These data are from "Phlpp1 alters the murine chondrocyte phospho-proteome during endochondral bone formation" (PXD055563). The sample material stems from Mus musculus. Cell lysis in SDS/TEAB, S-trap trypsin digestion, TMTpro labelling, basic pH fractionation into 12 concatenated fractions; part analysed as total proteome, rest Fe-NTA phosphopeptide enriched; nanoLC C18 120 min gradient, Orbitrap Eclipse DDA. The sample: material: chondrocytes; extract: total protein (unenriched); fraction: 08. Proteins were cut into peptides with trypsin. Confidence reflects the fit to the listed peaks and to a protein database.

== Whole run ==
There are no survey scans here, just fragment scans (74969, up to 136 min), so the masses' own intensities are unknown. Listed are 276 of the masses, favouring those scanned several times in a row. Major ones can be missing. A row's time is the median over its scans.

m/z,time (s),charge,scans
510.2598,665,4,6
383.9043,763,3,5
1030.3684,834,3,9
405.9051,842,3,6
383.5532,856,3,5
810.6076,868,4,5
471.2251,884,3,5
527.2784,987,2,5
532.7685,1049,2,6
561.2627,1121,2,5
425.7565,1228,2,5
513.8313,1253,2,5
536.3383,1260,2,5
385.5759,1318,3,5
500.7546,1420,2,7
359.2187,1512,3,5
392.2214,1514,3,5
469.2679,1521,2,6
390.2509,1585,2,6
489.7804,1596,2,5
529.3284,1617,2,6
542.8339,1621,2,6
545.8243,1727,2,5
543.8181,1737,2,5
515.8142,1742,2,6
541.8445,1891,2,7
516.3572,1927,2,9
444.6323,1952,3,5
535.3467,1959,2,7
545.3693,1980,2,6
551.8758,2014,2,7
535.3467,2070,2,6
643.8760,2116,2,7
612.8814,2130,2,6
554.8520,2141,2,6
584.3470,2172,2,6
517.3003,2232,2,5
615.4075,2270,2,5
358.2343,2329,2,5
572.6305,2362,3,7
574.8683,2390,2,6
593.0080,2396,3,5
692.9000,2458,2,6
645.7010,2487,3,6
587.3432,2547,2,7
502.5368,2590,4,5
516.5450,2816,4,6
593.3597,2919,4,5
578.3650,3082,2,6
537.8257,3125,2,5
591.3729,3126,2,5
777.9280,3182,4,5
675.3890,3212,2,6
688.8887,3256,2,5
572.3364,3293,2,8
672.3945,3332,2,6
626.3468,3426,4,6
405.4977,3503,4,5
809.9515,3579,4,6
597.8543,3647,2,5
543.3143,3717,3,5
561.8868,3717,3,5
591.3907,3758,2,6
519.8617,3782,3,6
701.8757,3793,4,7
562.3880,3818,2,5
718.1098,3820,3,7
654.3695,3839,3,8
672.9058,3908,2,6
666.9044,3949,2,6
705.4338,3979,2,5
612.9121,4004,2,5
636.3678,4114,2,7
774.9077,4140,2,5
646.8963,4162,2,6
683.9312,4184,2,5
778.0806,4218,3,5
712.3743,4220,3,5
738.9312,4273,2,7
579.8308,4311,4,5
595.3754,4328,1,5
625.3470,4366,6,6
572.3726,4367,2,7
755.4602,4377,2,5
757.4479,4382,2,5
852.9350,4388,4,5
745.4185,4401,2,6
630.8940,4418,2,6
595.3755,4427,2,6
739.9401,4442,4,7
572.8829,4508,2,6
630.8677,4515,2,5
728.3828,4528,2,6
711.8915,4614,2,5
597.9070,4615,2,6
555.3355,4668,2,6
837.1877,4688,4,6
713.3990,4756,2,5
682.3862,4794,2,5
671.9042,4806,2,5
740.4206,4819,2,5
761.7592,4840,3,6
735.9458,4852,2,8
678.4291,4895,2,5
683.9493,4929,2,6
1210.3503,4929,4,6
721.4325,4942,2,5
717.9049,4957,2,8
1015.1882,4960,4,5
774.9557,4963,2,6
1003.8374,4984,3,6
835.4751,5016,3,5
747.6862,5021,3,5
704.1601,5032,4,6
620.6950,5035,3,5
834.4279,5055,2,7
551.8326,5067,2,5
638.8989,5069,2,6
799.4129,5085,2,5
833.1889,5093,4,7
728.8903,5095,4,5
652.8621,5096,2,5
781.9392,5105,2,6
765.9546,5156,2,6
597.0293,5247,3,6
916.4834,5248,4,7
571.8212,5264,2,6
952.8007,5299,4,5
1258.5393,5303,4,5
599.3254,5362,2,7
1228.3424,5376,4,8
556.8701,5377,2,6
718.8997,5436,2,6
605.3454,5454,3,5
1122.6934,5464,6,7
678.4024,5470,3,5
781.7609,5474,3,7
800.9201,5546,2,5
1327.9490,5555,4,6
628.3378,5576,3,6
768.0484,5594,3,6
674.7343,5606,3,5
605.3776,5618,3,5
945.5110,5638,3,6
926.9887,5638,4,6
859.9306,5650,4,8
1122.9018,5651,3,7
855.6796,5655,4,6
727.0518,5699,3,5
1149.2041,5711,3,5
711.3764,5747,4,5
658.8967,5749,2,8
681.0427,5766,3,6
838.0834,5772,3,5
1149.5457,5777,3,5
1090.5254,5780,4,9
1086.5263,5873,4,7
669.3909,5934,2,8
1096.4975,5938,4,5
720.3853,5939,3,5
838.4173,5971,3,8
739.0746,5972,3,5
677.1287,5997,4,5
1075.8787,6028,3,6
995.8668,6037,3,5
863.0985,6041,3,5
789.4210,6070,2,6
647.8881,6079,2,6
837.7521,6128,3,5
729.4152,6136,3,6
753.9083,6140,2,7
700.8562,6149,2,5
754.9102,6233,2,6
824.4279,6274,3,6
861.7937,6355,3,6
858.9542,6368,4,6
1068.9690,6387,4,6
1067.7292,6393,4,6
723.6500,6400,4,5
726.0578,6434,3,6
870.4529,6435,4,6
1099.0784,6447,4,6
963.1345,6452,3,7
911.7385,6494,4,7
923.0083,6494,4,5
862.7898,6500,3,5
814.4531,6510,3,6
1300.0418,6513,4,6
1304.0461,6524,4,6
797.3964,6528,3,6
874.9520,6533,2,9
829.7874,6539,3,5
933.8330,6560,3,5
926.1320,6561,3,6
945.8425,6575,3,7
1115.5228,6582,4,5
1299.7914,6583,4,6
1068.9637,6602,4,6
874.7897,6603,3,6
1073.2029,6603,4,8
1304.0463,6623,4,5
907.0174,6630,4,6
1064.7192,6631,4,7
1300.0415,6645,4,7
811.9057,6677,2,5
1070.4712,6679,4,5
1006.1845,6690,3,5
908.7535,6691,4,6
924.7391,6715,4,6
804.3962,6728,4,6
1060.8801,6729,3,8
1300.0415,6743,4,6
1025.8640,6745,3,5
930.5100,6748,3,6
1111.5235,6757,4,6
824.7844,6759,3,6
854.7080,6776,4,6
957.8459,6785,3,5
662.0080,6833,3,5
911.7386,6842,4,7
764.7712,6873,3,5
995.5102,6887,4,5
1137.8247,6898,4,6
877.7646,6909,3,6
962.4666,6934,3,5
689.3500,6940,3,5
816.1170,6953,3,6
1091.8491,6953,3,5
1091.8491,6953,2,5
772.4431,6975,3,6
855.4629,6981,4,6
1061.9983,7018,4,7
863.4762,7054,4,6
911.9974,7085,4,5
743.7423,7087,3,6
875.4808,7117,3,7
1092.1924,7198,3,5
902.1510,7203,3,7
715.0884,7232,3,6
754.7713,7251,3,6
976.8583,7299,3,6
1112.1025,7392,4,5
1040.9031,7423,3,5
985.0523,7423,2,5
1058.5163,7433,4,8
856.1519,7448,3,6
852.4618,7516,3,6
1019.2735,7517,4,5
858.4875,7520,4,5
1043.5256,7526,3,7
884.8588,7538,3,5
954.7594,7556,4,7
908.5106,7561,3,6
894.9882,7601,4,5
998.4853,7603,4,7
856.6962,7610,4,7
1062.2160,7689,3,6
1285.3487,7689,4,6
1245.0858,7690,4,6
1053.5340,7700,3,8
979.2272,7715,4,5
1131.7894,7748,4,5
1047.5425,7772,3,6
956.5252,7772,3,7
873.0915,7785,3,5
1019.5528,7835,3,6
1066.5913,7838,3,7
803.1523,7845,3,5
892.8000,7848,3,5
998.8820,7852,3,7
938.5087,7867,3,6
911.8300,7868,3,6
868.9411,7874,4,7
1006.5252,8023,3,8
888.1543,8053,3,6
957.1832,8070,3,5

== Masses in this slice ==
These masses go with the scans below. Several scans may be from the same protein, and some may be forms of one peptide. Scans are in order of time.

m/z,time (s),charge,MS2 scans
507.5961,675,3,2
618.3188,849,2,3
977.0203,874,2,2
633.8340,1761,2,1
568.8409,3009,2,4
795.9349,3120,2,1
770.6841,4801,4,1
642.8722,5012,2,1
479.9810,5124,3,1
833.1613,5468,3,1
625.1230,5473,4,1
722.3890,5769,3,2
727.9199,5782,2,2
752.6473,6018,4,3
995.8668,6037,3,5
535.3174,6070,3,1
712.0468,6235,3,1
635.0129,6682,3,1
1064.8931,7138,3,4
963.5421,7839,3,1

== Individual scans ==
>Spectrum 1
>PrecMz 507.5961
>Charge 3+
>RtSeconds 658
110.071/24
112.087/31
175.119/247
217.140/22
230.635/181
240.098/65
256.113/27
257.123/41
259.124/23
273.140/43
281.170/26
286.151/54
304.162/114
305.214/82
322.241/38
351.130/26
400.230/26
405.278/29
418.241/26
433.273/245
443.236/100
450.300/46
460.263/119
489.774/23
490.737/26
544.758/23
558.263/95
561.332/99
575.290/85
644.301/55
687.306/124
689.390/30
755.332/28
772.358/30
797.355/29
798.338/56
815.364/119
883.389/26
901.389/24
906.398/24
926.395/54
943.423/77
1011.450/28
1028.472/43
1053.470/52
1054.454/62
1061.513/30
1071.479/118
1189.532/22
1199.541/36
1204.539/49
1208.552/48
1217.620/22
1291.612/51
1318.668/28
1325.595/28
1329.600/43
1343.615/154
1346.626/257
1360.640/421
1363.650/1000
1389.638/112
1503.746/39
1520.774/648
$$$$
Ranked matches:
#1 [+304.2071]-QQQQEDRER, high, 99%
From: EMILIN-1 (Emilin1, Q99K41)
What each peak is: {"precursor": 1520.774, "y_1": 175.119, "b_1": 433.273, "y_3^2": 230.635, "y_5-NH3": 687.306, "y_6-NH3": 815.364, "y_3": 460.263, "y_8-NH3": 1071.479, "y_2": 304.162, "y_3-NH3": 443.236, "b_2": 561.332, "y_4-NH3": 558.263, "y_4": 575.290, "tag ion": 305.214, "y_7-NH3": 943.423, "y_2-H2O": 286.151, "immonium R-NH3": 112.087, "b_3": 689.390, "b_6": 1061.513, "a_1": 405.278, "y_8^2": 544.758, "b_7": 1217.620}

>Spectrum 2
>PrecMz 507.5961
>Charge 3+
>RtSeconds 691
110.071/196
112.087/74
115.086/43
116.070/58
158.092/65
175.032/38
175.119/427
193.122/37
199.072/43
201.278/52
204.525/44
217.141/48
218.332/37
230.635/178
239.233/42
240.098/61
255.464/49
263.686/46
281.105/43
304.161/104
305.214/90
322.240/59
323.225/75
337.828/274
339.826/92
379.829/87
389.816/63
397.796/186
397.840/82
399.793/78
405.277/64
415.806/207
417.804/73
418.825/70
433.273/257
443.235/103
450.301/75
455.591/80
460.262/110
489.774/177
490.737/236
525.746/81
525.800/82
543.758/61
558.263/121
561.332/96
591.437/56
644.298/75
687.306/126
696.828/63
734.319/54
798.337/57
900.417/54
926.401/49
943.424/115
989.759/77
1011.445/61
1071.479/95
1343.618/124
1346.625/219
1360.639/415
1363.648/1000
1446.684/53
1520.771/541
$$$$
The same precursor as scan 1. The peaks in common include scan 1's b_1, b_2, y_1, y_2, y_3 and y_3^2.
Ranked matches:
#1 [+304.2071]-QQQQEDRER, high, 98%
From: EMILIN-1 (Emilin1, Q99K41)
What each peak is: {"precursor": 1520.771, "y_1": 175.119, "b_1": 433.273, "y_3^2": 230.635, "y_5-NH3": 687.306, "y_4-NH3": 558.263, "y_7-NH3": 943.424, "y_3": 460.262, "y_2": 304.161, "y_3-NH3": 443.235, "b_2": 561.332, "y_8-NH3": 1071.479, "tag ion": 305.214, "immonium R-NH3": 112.087, "y_1-NH3": 158.092, "a_1": 405.277}

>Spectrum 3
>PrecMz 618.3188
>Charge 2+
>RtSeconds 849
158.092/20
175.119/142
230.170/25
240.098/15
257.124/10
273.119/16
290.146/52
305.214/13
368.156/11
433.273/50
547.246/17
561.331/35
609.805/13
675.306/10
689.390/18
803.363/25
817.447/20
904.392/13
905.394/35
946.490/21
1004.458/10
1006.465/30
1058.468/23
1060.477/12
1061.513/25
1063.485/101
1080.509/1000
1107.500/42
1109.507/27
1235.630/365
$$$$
Against scan 1, the neutral mass is about 285.14 Da lighter. Recurring here: that scan's b_1, b_2, b_3, b_6 and y_1. Moved by the same mass: that scan's y_4 to 290.146 (y_2 here).
Ranked matches:
#1 [+304.2071]-QQQQEDR, high, 99%
From: EMILIN-1 (Emilin1, Q99K41)
What each peak is: {"precursor": 1235.630, "y_1": 175.119, "y_2": 290.146, "b_1": 433.273, "b_2": 561.331, "y_6": 803.363, "b_6": 1061.513, "b_5": 946.490, "y_1-NH3": 158.092, "b_4": 817.447, "b_3": 689.390, "y_4": 547.246, "y_2-NH3": 273.119, "precursor-NH3^2": 609.805, "tag ion": 305.214, "y_5": 675.306}

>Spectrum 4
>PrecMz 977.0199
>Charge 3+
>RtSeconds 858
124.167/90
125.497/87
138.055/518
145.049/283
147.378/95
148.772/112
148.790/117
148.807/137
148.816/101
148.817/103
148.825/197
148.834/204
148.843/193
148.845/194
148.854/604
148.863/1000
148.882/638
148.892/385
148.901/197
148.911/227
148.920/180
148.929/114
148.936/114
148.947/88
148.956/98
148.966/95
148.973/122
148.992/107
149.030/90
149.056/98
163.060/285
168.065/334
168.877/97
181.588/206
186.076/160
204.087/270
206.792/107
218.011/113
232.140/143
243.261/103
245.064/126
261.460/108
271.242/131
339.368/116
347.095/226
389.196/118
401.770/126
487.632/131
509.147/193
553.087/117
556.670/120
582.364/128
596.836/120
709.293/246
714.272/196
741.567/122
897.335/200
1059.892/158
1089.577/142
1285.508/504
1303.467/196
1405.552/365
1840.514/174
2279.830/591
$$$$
Ranked matches: unknown

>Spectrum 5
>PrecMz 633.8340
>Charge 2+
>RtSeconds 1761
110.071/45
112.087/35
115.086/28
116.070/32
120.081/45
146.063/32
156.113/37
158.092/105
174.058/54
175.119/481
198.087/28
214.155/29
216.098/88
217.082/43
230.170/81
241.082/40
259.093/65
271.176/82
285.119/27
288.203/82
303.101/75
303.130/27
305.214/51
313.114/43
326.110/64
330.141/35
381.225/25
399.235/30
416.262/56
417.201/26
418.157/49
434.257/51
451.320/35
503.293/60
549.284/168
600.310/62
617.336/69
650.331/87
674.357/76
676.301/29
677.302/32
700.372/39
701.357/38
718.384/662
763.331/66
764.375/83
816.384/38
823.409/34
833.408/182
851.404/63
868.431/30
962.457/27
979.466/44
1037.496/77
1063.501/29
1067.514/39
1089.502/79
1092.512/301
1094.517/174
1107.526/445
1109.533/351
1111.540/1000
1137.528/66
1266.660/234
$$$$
Ranked matches:
#1 [+304.2071]-EDTNSQLR, high, 99%
From: Brother of CDO (Boc, Q6AZB0)
What each peak is: {"y_6": 718.384, "y_1": 175.119, "precursor": 1266.660, "y_7": 833.408, "b_2": 549.284, "y_1-NH3": 158.092, "b_3": 650.331, "b_4": 764.375, "y_2-NH3": 271.176, "y_2": 288.203, "y_5": 617.336, "b_5": 851.404, "y_5-NH3": 600.310, "y_4": 503.293, "y_3": 416.262, "b_1": 434.257, "tag ion": 305.214, "int DTNS": 418.157, "b_6": 979.466, "y_6-H2O": 700.372, "y_7-NH3": 816.384, "y_6-NH3": 701.357, "immonium R-NH3": 112.087, "int NSQ": 330.141, "a_5": 823.409, "y_3-NH3": 399.235, "int TNS-H2O": 285.119, "int TNS": 303.130}

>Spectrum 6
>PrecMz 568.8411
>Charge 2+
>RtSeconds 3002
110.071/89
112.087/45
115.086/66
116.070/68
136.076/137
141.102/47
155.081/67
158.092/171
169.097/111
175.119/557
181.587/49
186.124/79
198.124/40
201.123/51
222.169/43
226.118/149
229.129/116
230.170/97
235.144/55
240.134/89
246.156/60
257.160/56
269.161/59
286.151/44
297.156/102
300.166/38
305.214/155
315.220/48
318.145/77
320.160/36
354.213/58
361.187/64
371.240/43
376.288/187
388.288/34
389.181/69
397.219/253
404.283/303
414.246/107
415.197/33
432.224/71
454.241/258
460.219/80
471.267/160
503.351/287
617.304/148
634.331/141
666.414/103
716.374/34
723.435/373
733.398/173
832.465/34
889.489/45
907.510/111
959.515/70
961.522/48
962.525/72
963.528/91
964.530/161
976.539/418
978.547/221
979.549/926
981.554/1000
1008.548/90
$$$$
Ranked matches:
#1 [+304.2071]-VVYGPAAR, high, 99%
From: Ectonucleotide pyrophosphatase/phosphodiesterase family member 1 (Enpp1, P06802)
What each peak is: {"y_1": 175.119, "b_4": 723.435, "b_1": 404.283, "b_2": 503.351, "y_5-NH3": 454.241, "y_4-NH3": 397.219, "a_1": 376.288, "y_7": 733.398, "y_1-NH3": 158.092, "y_5": 471.267, "tag ion": 305.214, "int GPA": 226.118, "y_6-NH3": 617.304, "y_6": 634.331, "immonium Y": 136.076, "y_2-NH3": 229.129, "y_4": 414.246, "b_3": 666.414, "int GPAA": 297.156, "int PAA": 240.134, "int YGP": 318.145, "int YGPA": 389.181, "y_2": 246.156, "immonium R-NH3": 112.087, "y_3-NH3": 300.166, "int VYG": 320.160, "y_7-NH3": 716.374}

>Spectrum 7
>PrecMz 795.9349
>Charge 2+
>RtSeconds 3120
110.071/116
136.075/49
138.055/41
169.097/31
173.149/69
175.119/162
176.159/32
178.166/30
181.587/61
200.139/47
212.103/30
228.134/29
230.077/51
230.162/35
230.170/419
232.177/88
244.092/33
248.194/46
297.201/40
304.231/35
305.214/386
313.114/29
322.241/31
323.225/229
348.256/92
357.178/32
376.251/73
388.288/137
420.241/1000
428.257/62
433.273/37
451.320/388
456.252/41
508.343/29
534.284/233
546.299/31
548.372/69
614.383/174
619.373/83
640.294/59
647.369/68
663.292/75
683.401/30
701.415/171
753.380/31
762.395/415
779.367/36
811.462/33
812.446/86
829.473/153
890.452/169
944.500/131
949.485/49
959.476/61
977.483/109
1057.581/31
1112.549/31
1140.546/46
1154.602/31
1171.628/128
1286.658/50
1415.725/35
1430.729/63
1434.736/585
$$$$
Ranked matches:
#1 [+304.2071]-N[+0.9840]NIDQSYK[+304.2071], high, 99%
From: Dehydrogenase/reductase SDR family member 7 (Dhrs7, Q9CXR1)
What each peak is: {"b_1": 420.241, "b_4": 762.395, "y_1": 451.320, "tag ion": 305.214, "b_2": 534.284, "y_2": 614.383, "y_3": 701.415, "b_5": 890.452, "y_4": 829.473, "y_5": 944.500, "y_7": 1171.628, "b_6": 977.483, "y_4-NH3": 812.446, "a_3": 619.373, "b_3": 647.369, "b_6-H2O": 959.476, "a_6": 949.485, "immonium Y": 136.075, "int NI-CO": 200.139, "b_7": 1140.546, "y_4-H2O": 811.462, "int DQ": 244.092, "int IDQ": 357.178, "y_6": 1057.581, "a_7": 1112.549, "y_7-NH3": 1154.602, "y_3-H2O": 683.401, "int NI": 228.134}

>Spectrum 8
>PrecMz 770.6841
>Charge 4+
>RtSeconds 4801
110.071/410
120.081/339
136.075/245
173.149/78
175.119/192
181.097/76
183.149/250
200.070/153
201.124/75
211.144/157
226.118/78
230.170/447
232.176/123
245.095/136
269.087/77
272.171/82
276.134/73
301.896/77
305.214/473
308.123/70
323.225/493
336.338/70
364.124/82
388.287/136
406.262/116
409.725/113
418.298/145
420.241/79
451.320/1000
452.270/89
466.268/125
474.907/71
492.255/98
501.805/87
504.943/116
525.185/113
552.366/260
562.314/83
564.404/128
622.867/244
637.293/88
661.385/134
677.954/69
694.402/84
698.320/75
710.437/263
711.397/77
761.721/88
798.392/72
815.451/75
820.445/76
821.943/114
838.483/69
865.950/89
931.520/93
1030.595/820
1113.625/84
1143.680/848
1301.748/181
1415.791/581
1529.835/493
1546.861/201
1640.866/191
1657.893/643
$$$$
Ranked matches:
#1 [+304.2071]-RNENLVITGNNQPIVFQQGTTK[+304.2071], high, 99%
From: Beta-sarcoglycan (Sgcb, P82349)
What each peak is: {"y_1": 451.320, "b_7": 1143.680, "b_6": 1030.595, "b_12": 1657.893, "b_10": 1415.791, "b_11": 1529.835, "tag ion": 305.214, "immonium F": 120.081, "y_4": 710.437, "y_2": 552.366, "int PI-CO": 183.149, "b_8^2": 622.867, "b_12-NH3": 1640.866, "b_9": 1301.748, "int PI": 211.144, "b_5^2": 466.268, "b_4^2": 409.725, "b_5": 931.520, "y_7": 1113.625, "int QP": 226.118, "b_12-H2O^2": 820.445, "int FQ": 276.134}

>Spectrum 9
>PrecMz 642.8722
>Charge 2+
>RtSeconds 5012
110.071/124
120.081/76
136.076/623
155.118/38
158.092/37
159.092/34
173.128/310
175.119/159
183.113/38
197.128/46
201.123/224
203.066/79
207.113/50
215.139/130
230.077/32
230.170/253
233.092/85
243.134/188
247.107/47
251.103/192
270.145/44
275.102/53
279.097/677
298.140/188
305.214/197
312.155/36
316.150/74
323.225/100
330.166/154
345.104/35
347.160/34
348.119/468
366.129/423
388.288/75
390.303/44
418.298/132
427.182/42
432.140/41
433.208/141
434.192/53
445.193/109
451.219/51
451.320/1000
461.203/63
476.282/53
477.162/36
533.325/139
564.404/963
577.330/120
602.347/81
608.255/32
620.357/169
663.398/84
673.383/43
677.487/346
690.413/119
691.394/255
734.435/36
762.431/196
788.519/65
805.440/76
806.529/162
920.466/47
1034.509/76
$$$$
Ranked matches:
#1 YDSLEILK[+304.2071], high, 99%
From: Ectonucleotide pyrophosphatase/phosphodiesterase family member 1 (Enpp1, P06802)
What each peak is: {"y_1": 451.320, "y_2": 564.404, "b_2": 279.097, "immonium Y": 136.076, "b_3-H2O": 348.119, "b_3": 366.129, "y_3": 677.487, "int SL-CO": 173.128, "int SL": 201.123, "tag ion": 305.214, "a_2": 251.103, "int LE": 243.134, "int DSL-H2O": 298.140, "y_4": 806.529, "int SLE": 330.166, "int LE-CO": 215.139, "int DSLE": 445.193, "int DS": 203.066, "int DSL": 316.150, "y_4-H2O": 788.519, "b_4-H2O": 461.203, "int SL-H2O": 183.113, "int SLE-H2O": 312.155, "b_5": 608.255}

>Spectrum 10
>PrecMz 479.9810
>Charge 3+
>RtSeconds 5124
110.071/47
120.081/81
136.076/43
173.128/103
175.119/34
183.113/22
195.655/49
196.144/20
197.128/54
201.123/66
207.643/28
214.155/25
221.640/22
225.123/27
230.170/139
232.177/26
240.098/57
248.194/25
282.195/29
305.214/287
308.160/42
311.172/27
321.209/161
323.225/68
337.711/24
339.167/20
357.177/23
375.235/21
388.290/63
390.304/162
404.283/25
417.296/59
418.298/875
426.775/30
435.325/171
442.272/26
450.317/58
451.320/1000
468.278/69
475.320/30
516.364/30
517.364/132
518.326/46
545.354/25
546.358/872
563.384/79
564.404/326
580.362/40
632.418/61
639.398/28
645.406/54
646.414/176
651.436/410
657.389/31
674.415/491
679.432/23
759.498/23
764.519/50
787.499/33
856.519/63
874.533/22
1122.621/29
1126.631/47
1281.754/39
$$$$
Ranked matches:
#1 [+304.2071]-LQQLSLK[+304.2071], high, 99%
From: EMILIN-1 (Emilin1, Q99K41)
What each peak is: {"y_1": 451.320, "b_1": 418.298, "b_2": 546.358, "b_3": 674.415, "y_3": 651.436, "y_2": 564.404, "tag ion": 305.214, "a_1": 390.304, "int LS-CO": 173.128, "int LS": 201.123, "b_5-H2O": 856.519, "y_4": 764.519, "b_4": 787.499, "b_3-NH3": 657.389, "b_5": 874.533, "int LS-H2O": 183.113}

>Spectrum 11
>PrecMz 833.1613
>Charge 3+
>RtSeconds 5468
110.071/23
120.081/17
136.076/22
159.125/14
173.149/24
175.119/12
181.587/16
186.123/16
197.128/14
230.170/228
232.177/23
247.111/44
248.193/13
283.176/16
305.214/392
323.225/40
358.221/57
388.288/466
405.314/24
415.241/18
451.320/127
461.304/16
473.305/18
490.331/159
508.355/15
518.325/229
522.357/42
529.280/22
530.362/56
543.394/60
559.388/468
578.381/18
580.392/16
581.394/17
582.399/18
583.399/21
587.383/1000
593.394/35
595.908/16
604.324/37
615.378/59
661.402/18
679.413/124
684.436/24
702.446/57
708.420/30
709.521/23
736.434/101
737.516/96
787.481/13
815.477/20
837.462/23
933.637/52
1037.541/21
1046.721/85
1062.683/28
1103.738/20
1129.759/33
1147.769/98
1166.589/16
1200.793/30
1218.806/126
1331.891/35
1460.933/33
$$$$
Ranked matches:
#1 [+304.2071]-K[+304.2071]PVLTAIEAEEDAAK[+304.2071], high, 99%
From: Isoform 2 of Protein sel-1 homolog 1 (Sel1l, Q9Z2G6-2)
What each peak is: {"tag ion": 305.214, "y_1": 451.320, "b_6": 1218.806, "b_5": 1147.769, "b_1": 737.516, "b_4": 1046.721, "b_3": 933.637, "y_2": 522.357, "b_7": 1331.891, "y_3": 593.394, "b_5-H2O": 1129.759, "b_8": 1460.933, "y_4": 708.420, "b_6-H2O": 1200.793, "a_1": 709.521, "y_5": 837.462, "y_7": 1037.541, "y_8": 1166.589}

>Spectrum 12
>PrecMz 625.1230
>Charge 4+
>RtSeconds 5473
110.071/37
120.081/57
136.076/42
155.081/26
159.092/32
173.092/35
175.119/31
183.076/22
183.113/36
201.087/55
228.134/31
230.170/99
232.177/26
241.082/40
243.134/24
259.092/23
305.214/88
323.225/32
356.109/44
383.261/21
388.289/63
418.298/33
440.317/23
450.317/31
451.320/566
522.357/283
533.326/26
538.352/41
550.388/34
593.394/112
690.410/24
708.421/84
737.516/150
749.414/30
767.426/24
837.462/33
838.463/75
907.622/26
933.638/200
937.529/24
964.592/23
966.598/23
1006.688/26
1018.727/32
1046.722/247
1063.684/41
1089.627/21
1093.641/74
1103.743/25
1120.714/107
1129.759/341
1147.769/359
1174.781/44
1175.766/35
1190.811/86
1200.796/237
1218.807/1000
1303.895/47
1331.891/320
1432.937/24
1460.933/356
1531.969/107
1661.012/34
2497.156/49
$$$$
Same neutral mass as scan 11, in a different charge state and at about the same time. The peaks in common include scan 11's b_6, b_7, b_8, y_1, y_2, y_3, y_4 and y_5.
Ranked matches:
#1 [+304.2071]-K[+304.2071]PVLTAIEAEEDAAK[+304.2071], high, 99%
From: Isoform 2 of Protein sel-1 homolog 1 (Sel1l, Q9Z2G6-2)
What each peak is: {"b_6": 1218.807, "y_1": 451.320, "b_5": 1147.769, "b_8": 1460.933, "b_5-H2O": 1129.759, "b_7": 1331.891, "y_2": 522.357, "b_4": 1046.722, "b_6-H2O": 1200.796, "b_3": 933.638, "b_1": 737.516, "y_3": 593.394, "b_9": 1531.969, "tag ion": 305.214, "a_6": 1190.811, "y_4": 708.421, "int EA": 201.087, "a_7": 1303.895, "int EE-H2O": 241.082, "int TA": 173.092, "b_10": 1661.012, "y_5": 837.462, "a_4": 1018.727, "int TA-H2O": 155.081, "a_8": 1432.937, "y_4-H2O": 690.410, "int IE": 243.134, "int EE": 259.092, "int EA-H2O": 183.076}

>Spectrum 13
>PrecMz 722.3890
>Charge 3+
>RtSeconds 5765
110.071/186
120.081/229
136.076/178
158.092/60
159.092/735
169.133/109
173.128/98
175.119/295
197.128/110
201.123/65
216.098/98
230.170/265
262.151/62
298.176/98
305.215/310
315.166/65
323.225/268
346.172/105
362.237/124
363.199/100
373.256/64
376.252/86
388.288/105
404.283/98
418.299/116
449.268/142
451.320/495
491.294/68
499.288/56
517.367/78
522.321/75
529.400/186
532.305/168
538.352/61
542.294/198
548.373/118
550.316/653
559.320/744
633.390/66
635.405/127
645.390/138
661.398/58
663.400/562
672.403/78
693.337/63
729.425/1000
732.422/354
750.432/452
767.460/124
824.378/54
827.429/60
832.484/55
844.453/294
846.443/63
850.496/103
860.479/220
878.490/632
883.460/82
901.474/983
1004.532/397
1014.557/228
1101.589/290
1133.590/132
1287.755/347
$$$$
Ranked matches:
#1 [+304.2071]-GSTLSQWSLGN[+0.9840]GIPVTSR, high, 99%
From: Endoplasmic reticulum metallopeptidase 1 (Ermp1, Q3UVK0)
What each peak is: {"y_7": 729.425, "y_9": 901.474, "y_5": 559.320, "immonium W": 159.092, "b_3": 550.316, "b_6": 878.490, "b_4": 663.400, "b_5": 750.432, "b_5-H2O": 732.422, "tag ion": 305.215, "y_1": 175.119, "y_8": 844.453, "y_11": 1101.589, "y_10": 1014.557, "b_6-H2O": 860.479, "y_5-NH3": 542.294, "b_3-H2O": 532.305, "b_2": 449.268, "b_4-H2O": 645.390, "b_8-H2O": 1133.590, "a_4": 635.405, "b_1": 362.237, "int PV": 197.128, "int PV-CO": 169.133, "y_3-NH3": 346.172, "a_6": 850.496, "y_3": 363.199, "int SQ": 216.098, "int PVT": 298.176, "int LS-CO": 173.128, "y_9-H2O": 883.460, "y_6": 672.403, "a_3": 522.321, "int LS": 201.123, "y_2": 262.151, "y_8-NH3": 827.429, "y_1-NH3": 158.092}

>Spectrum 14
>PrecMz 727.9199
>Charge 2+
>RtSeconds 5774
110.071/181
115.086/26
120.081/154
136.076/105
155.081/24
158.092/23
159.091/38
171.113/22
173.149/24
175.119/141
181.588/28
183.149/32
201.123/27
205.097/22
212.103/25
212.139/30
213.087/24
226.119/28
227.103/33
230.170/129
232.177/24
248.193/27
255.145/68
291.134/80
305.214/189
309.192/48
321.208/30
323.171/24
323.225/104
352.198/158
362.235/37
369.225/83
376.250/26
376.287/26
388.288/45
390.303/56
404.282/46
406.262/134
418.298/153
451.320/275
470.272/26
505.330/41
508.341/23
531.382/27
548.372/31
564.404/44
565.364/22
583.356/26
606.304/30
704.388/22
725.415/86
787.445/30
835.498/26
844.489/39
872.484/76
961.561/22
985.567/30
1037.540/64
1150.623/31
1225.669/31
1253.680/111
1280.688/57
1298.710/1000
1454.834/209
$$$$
Ranked matches:
#1 [+304.2071]-LSYGFLTPPR, high, 99%
From: Ectonucleotide pyrophosphatase/phosphodiesterase family member 1 (Enpp1, P06802)
What each peak is: {"precursor": 1454.834, "tag ion": 305.214, "y_3-NH3": 352.198, "immonium F": 120.081, "b_1": 418.298, "y_1": 175.119, "immonium Y": 136.076, "b_4": 725.415, "y_3": 369.225, "b_5": 872.484, "y_2-NH3": 255.145, "y_9": 1037.540, "a_1": 390.303, "b_2": 505.330, "a_5": 844.489, "y_7": 787.445, "b_6": 985.567, "y_4": 470.272, "y_5": 583.356, "y_1-NH3": 158.092}

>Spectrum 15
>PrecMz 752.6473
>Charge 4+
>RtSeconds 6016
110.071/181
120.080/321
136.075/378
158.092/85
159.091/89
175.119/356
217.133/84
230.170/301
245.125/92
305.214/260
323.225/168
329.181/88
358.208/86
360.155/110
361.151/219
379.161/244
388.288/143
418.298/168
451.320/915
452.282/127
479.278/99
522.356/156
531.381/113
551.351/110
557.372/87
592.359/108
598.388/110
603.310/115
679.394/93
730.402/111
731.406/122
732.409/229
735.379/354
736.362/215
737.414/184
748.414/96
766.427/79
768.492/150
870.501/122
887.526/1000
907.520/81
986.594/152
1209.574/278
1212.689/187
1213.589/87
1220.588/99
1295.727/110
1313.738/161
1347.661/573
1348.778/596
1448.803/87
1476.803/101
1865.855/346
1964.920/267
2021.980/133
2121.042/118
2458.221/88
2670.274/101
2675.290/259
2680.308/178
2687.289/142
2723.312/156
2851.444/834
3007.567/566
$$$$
Ranked matches:
#1 [+304.2071]-LRPTDVPETYYSFNYEALAK[+304.2071] and a sodium ion in place of a proton (+21.982 Da), position not fixed by the fragments, low, 40%
From: Ectonucleotide pyrophosphatase/phosphodiesterase family member 1 (Enpp1, P06802), if the peptide is right
What each peak is: {"b_5": 887.526, "y_1": 451.320, "precursor": 3007.567, "immonium Y": 136.075, "immonium F": 120.080, "tag ion": 305.214, "b_8": 1212.689, "b_1": 418.298, "b_9": 1313.738, "y_2": 522.356, "b_6": 986.594, "y_14": 2021.980, "b_5-NH3": 870.501, "y_15": 2121.042, "b_9-H2O": 1295.727, "b_10": 1476.803, "b_2-NH3": 557.372, "a_10": 1448.803}

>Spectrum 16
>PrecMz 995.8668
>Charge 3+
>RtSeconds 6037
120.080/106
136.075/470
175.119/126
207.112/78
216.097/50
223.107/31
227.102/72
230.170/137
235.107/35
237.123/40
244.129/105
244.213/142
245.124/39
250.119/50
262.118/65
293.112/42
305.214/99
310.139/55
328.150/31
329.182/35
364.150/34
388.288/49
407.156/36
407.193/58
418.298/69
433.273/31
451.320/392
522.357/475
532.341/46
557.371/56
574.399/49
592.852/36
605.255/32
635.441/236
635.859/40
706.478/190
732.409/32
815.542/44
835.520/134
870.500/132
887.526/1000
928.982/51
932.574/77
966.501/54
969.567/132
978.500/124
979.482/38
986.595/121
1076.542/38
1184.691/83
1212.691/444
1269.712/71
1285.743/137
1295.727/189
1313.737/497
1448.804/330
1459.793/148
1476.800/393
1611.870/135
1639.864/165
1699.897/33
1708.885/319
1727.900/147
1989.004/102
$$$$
Ranked matches:
#1 [+304.2071]-LRPTDVPETYYSFNYEALAK[+304.2071], high, 99%
From: Ectonucleotide pyrophosphatase/phosphodiesterase family member 1 (Enpp1, P06802)
What each peak is: {"b_5": 887.526, "b_9": 1313.737, "y_2": 522.357, "immonium Y": 136.075, "b_8": 1212.691, "b_10": 1476.800, "y_1": 451.320, "a_10": 1448.804, "b_12-H2O": 1708.885, "y_3": 635.441, "y_4": 706.478, "b_9-H2O": 1295.727, "b_11": 1639.864, "a_9": 1285.743, "a_11": 1611.870, "y_5": 835.520, "b_5-NH3": 870.500, "b_6-NH3": 969.567, "b_6": 986.595, "immonium F": 120.080, "tag ion": 305.214, "a_8": 1184.691, "int SF-CO": 207.112, "int PE": 227.102, "b_1": 418.298, "int FN": 262.118, "b_2-NH3": 557.371, "int PET-H2O": 310.139, "b_2": 574.399, "int YE": 293.112, "int NYE": 407.156, "int SF": 235.107, "int YEA": 364.150, "int PET": 328.150}

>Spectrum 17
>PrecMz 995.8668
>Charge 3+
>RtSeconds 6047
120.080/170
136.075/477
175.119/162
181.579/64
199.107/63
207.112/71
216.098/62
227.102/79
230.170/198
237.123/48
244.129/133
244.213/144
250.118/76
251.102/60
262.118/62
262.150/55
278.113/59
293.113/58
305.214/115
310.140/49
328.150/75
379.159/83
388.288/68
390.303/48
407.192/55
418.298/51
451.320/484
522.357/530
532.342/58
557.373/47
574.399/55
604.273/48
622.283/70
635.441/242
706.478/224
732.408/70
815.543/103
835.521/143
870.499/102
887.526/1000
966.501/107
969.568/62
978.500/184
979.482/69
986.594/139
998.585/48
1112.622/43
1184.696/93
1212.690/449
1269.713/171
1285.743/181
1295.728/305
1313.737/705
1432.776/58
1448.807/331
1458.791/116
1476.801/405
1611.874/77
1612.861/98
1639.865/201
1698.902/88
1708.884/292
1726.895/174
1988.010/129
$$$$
The same precursor as scan 16 and at about the same time. Recurring here: scan 16's b_9, b_10, b_11, y_1, y_2, y_3, y_4 and y_5.
Ranked matches:
#1 [+304.2071]-LRPTDVPETYYSFNYEALAK[+304.2071], high, 99%
From: Ectonucleotide pyrophosphatase/phosphodiesterase family member 1 (Enpp1, P06802)
What each peak is: {"b_5": 887.526, "b_9": 1313.737, "y_2": 522.357, "y_1": 451.320, "immonium Y": 136.075, "b_8": 1212.690, "b_10": 1476.801, "a_10": 1448.807, "b_9-H2O": 1295.728, "b_12-H2O": 1708.884, "y_3": 635.441, "y_4": 706.478, "b_11": 1639.865, "a_9": 1285.743, "b_12": 1726.895, "immonium F": 120.080, "y_5": 835.521, "b_6": 986.594, "b_14": 1988.010, "b_10-H2O": 1458.791, "tag ion": 305.214, "b_5-NH3": 870.499, "a_8": 1184.696, "a_12": 1698.902, "int PE": 227.102, "a_11": 1611.874, "int NY-CO": 250.118, "int PET": 328.150, "int PT": 199.107, "int FN": 262.118, "b_6-NH3": 969.568, "int YS": 251.102, "int NY": 278.113, "int YE": 293.113, "b_2": 574.399, "b_1": 418.298, "int PET-H2O": 310.140, "y_6": 998.585, "a_1": 390.303, "b_2-NH3": 557.373, "y_7": 1112.622}

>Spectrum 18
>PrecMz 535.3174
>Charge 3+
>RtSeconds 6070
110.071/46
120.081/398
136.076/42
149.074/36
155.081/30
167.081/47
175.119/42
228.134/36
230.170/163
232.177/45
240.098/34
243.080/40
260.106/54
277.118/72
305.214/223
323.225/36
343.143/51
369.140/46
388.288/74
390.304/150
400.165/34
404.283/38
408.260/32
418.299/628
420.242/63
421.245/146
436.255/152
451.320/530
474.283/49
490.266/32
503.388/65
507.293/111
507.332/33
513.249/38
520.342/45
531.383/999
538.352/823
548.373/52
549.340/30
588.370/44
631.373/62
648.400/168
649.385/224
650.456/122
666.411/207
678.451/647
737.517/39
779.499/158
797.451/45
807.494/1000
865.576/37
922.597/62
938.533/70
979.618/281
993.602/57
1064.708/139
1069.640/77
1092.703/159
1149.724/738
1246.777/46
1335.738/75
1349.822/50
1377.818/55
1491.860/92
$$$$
Ranked matches:
#1 [+304.2071]-LLFEMQSK[+304.2071], high, 99%
From: Optineurin (Optn, Q8K3K8)
What each peak is: {"b_4": 807.494, "b_2": 531.383, "y_2": 538.352, "b_3": 678.451, "b_1": 418.299, "y_1": 451.320, "immonium F": 120.081, "y_3-NH3": 649.385, "tag ion": 305.214, "y_3": 666.411, "y_3-H2O": 648.400, "a_4": 779.499, "a_1": 390.304, "a_3": 650.456, "int FE": 277.118, "b_5": 938.533, "a_2": 503.388, "int MQ": 260.106, "y_4": 797.451, "y_2-H2O": 520.342}

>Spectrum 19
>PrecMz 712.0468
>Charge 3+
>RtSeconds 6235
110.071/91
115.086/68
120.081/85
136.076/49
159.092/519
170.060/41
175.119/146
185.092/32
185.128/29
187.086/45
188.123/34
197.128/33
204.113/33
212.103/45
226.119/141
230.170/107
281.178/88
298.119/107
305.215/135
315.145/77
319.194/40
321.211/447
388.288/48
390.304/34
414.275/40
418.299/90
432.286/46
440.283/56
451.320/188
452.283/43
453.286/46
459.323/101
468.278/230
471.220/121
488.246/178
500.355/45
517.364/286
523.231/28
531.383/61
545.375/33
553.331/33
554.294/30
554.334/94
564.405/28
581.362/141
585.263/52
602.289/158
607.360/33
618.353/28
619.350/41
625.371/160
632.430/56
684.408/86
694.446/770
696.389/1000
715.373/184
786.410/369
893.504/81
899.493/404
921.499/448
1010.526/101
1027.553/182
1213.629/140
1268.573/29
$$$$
Ranked matches:
#1 [+304.2071]-YLDPQWQLALNPSER, high, 99%
From: Ectonucleotide pyrophosphatase/phosphodiesterase family member 1 (Enpp1, P06802)
What each peak is: {"b_3": 696.389, "immonium W": 159.092, "b_5": 921.499, "y_8": 899.493, "y_7": 786.410, "b_1": 468.278, "y_6": 715.373, "y_9": 1027.553, "y_4": 488.246, "y_5": 602.289, "y_1": 175.119, "int PQ": 226.119, "b_2": 581.362, "y_10": 1213.629, "tag ion": 305.215, "y_4-NH3": 471.220, "y_9-NH3": 1010.526, "a_5": 893.504, "int QW": 315.145, "a_1": 440.283, "y_5-NH3": 585.263, "immonium Y": 136.076, "int NP": 212.103, "int PS": 185.092, "int LA": 185.128}

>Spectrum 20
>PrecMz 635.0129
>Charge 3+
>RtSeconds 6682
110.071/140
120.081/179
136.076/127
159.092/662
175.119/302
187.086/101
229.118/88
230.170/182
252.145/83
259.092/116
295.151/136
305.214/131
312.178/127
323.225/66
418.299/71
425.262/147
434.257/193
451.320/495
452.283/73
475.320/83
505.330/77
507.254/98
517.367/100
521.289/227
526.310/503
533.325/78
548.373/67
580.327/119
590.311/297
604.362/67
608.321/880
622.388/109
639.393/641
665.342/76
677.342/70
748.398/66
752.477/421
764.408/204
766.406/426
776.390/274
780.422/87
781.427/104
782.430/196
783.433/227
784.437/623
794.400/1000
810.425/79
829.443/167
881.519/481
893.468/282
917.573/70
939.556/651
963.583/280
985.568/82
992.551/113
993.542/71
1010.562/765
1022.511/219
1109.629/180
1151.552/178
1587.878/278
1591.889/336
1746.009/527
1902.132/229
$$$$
Ranked matches:
#1 [+304.2071]-ESSWVEELLTLHR, high, 99%
From: Ectonucleotide pyrophosphatase/phosphodiesterase family member 1 (Enpp1, P06802)
What each peak is: {"b_4": 794.400, "b_3": 608.321, "y_8": 1010.562, "immonium W": 159.092, "y_5": 639.393, "y_4": 526.310, "y_7": 881.519, "a_4": 766.406, "y_6": 752.477, "y_1": 175.119, "b_3-H2O": 590.311, "b_5": 893.468, "b_4-H2O": 776.390, "b_2": 521.289, "b_6": 1022.511, "b_1": 434.257, "y_9": 1109.629, "b_7": 1151.552, "y_3": 425.262, "immonium H": 110.071, "y_2-NH3": 295.151, "tag ion": 305.214, "y_2": 312.178, "a_3": 580.327, "int EE": 259.092, "y_8-H2O": 992.551, "int VE": 229.118, "y_8-NH3": 993.542}

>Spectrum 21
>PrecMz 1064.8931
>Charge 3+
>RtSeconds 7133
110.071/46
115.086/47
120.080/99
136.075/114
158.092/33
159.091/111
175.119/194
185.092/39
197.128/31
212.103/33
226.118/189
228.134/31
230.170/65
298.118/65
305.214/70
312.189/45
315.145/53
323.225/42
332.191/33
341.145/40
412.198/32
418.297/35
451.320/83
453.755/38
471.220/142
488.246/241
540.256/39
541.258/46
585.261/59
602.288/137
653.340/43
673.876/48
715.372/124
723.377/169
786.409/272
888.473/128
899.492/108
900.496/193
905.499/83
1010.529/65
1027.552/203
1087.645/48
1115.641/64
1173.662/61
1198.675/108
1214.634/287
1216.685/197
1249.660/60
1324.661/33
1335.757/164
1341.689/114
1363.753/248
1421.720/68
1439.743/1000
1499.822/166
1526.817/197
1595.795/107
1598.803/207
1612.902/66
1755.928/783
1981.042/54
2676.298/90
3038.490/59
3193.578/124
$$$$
Against scan 19, the neutral mass is about 1058.54 Da heavier. Recurring here: that scan's y_1, y_4, y_5, y_6, y_7, y_8 and y_9. Moved by the same mass: that scan's b_1 to 1526.817 (b_10 here).
Ranked matches:
#1 [+304.2071]-SDRIEPLTFYLDPQWQLALNPSER, high, 99%
From: Ectonucleotide pyrophosphatase/phosphodiesterase family member 1 (Enpp1, P06802)
What each peak is: {"y_7": 786.409, "b_9": 1363.753, "y_4": 488.246, "y_9": 1027.552, "b_8": 1216.685, "b_10": 1526.817, "y_1": 175.119, "int PQ": 226.118, "a_9": 1335.757, "y_4-NH3": 471.220, "y_5": 602.288, "b_5-NH3": 888.473, "y_6": 715.372, "y_11": 1341.689, "immonium Y": 136.075, "immonium W": 159.091, "b_8-H2O": 1198.675, "y_8": 899.492, "immonium F": 120.080, "b_5": 905.499, "tag ion": 305.214, "y_12-NH3": 1421.720, "y_9-NH3": 1010.529, "b_7": 1115.641, "y_5-NH3": 585.261, "int QW": 315.145, "a_7": 1087.645, "int PQWQL": 653.340, "int DPQ": 341.145, "int PS": 185.092, "int PQWQ": 540.256, "y_1-NH3": 158.092, "b_3^2": 332.191, "int NP": 212.103, "y_11-NH3": 1324.661, "int PQW": 412.198, "int LN": 228.134}

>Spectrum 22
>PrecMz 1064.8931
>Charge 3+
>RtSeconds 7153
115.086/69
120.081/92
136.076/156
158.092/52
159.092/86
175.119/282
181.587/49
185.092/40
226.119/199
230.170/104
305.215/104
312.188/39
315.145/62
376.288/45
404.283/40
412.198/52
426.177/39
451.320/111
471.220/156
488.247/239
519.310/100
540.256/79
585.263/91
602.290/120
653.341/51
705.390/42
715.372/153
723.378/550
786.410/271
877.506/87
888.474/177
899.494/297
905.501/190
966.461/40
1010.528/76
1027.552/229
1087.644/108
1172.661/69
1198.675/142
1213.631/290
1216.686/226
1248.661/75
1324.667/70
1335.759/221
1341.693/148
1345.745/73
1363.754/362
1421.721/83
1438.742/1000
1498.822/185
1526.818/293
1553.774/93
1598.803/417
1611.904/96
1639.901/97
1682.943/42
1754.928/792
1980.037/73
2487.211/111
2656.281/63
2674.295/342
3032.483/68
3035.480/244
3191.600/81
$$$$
Same precursor as scan 21 and at about the same time. Recurring here: that scan's y_1, y_4, y_5, y_6, y_7, y_8, y_9 and y_11.
Ranked matches:
#1 [+304.2071]-SDRIEPLTFYLDPQWQLALNPSER, high, 99%
From: Ectonucleotide pyrophosphatase/phosphodiesterase family member 1 (Enpp1, P06802)
What each peak is: {"y_12": 1438.742, "b_12": 1754.928, "b_9": 1363.754, "y_8": 899.494, "b_10": 1526.818, "y_10": 1213.631, "y_1": 175.119, "y_7": 786.410, "y_4": 488.247, "y_9": 1027.552, "b_8": 1216.686, "a_9": 1335.759, "int PQ": 226.119, "b_5": 905.501, "a_10": 1498.822, "b_5-NH3": 888.474, "y_4-NH3": 471.220, "immonium Y": 136.076, "y_6": 715.372, "y_11": 1341.693, "b_8-H2O": 1198.675, "y_5": 602.290, "tag ion": 305.215, "b_11": 1639.901, "a_11": 1611.904, "y_13": 1553.774, "immonium F": 120.081, "y_5-NH3": 585.263, "a_5": 877.506, "immonium W": 159.092, "y_12-NH3": 1421.721, "int PQWQ": 540.256, "y_9-NH3": 1010.528, "b_14": 1980.037, "b_9-H2O": 1345.745, "y_11-NH3": 1324.667, "int QW": 315.145, "y_1-NH3": 158.092, "int PQW": 412.198, "int PQWQL": 653.341, "int PS": 185.092}

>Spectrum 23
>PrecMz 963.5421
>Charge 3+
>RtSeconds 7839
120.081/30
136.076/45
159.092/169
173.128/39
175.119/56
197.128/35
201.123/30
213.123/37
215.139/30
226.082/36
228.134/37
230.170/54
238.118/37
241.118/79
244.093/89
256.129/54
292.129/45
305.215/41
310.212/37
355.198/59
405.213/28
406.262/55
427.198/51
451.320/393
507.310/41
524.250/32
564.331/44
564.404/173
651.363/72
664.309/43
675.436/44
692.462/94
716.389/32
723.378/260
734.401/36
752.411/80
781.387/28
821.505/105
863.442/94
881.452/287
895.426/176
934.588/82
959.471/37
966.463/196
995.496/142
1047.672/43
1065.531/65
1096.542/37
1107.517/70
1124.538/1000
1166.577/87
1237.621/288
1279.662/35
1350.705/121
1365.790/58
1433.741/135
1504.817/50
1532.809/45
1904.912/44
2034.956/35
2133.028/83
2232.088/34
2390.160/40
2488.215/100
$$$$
Ranked matches:
#1 [+304.2071]-TTGSTENEILTVQYLLEQIK[+304.2071], high, 99%
From: Endoplasmic reticulum metallopeptidase 1 (Ermp1, Q3UVK0)
What each peak is: {"b_8": 1124.538, "y_1": 451.320, "b_9": 1237.621, "b_6": 881.452, "y_2": 564.404, "b_7": 995.496, "b_11-H2O": 1433.741, "b_10": 1350.705, "y_4": 821.505, "y_3": 692.462, "b_6-H2O": 863.442, "int EN": 244.093, "y_5": 934.588, "b_5": 752.411, "b_4": 651.363, "b_8-NH3": 1107.517, "b_1": 406.262, "int QY": 292.129, "b_12-H2O": 1532.809, "immonium Y": 136.076, "b_3": 564.331, "y_3-NH3": 675.436, "y_6": 1047.672, "tag ion": 305.215, "b_2": 507.310, "int TV-CO": 173.128, "a_8": 1096.542, "int VQ": 228.134, "int EN-H2O": 226.082, "b_5-H2O": 734.401, "int LT-H2O": 197.128, "int LT": 215.139, "int TV": 201.123, "int QYL": 405.213}

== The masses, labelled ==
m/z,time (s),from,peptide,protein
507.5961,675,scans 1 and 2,[+304.2071]-QQQQEDRER,Emilin1
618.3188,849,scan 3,[+304.2071]-QQQQEDR,Emilin1
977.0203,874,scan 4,unlabelled,-
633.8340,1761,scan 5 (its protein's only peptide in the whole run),[+304.2071]-EDTNSQLR,Boc (rests on one peptide)
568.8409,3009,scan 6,[+304.2071]-VVYGPAAR,Enpp1
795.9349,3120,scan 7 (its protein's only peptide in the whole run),[+304.2071]-N[+0.9840]NIDQSYK[+304.2071],Dhrs7 (rests on one peptide)
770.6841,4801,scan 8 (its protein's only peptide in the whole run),[+304.2071]-RNENLVITGNNQPIVFQQGTTK[+304.2071],Sgcb (rests on one peptide)
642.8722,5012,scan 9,YDSLEILK[+304.2071],Enpp1
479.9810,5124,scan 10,[+304.2071]-LQQLSLK[+304.2071],Emilin1
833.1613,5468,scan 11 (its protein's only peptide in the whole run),[+304.2071]-K[+304.2071]PVLTAIEAEEDAAK[+304.2071],Sel1l (rests on one peptide)
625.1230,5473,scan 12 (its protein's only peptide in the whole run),[+304.2071]-K[+304.2071]PVLTAIEAEEDAAK[+304.2071],Sel1l (rests on one peptide)
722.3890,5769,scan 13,[+304.2071]-GSTLSQWSLGN[+0.9840]GIPVTSR,Ermp1
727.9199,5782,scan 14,[+304.2071]-LSYGFLTPPR,Enpp1
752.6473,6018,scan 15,[+304.2071]-LRPTDVPETYYSFNYEALAK[+304.2071] + a sodium ion in place of a proton (+21.982 Da) (site open) (only a guess),"Enpp1, if the peptide is right"
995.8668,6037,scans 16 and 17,[+304.2071]-LRPTDVPETYYSFNYEALAK[+304.2071],Enpp1
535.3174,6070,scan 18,[+304.2071]-LLFEMQSK[+304.2071],Optn
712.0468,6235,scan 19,[+304.2071]-YLDPQWQLALNPSER,Enpp1
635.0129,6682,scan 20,[+304.2071]-ESSWVEELLTLHR,Enpp1
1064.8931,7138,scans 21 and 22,[+304.2071]-SDRIEPLTFYLDPQWQLALNPSER,Enpp1
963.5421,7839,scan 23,[+304.2071]-TTGSTENEILTVQYLLEQIK[+304.2071],Ermp1

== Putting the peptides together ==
- Scans 1, 2, 3 and 10: 3 peptides of EMILIN-1 (Emilin1, Q99K41). These scans cover residues 315-323 and 805-811 of its 1017 residues.
- Scans 6, 9, 14, 16, 17, 19, 20, 21 and 22: 7 peptides of Ectonucleotide pyrophosphatase/phosphodiesterase family member 1 (Enpp1, P06802). These scans cover residues 431-458, 486-509, 716-725, 788-795 and 855-867 of its 906 residues. Scan 15 may belong here too.
- Scans 13 and 23: 2 peptides of Endoplasmic reticulum metallopeptidase 1 (Ermp1, Q3UVK0). These scans cover residues 120-139 and 803-820 of its 898 residues.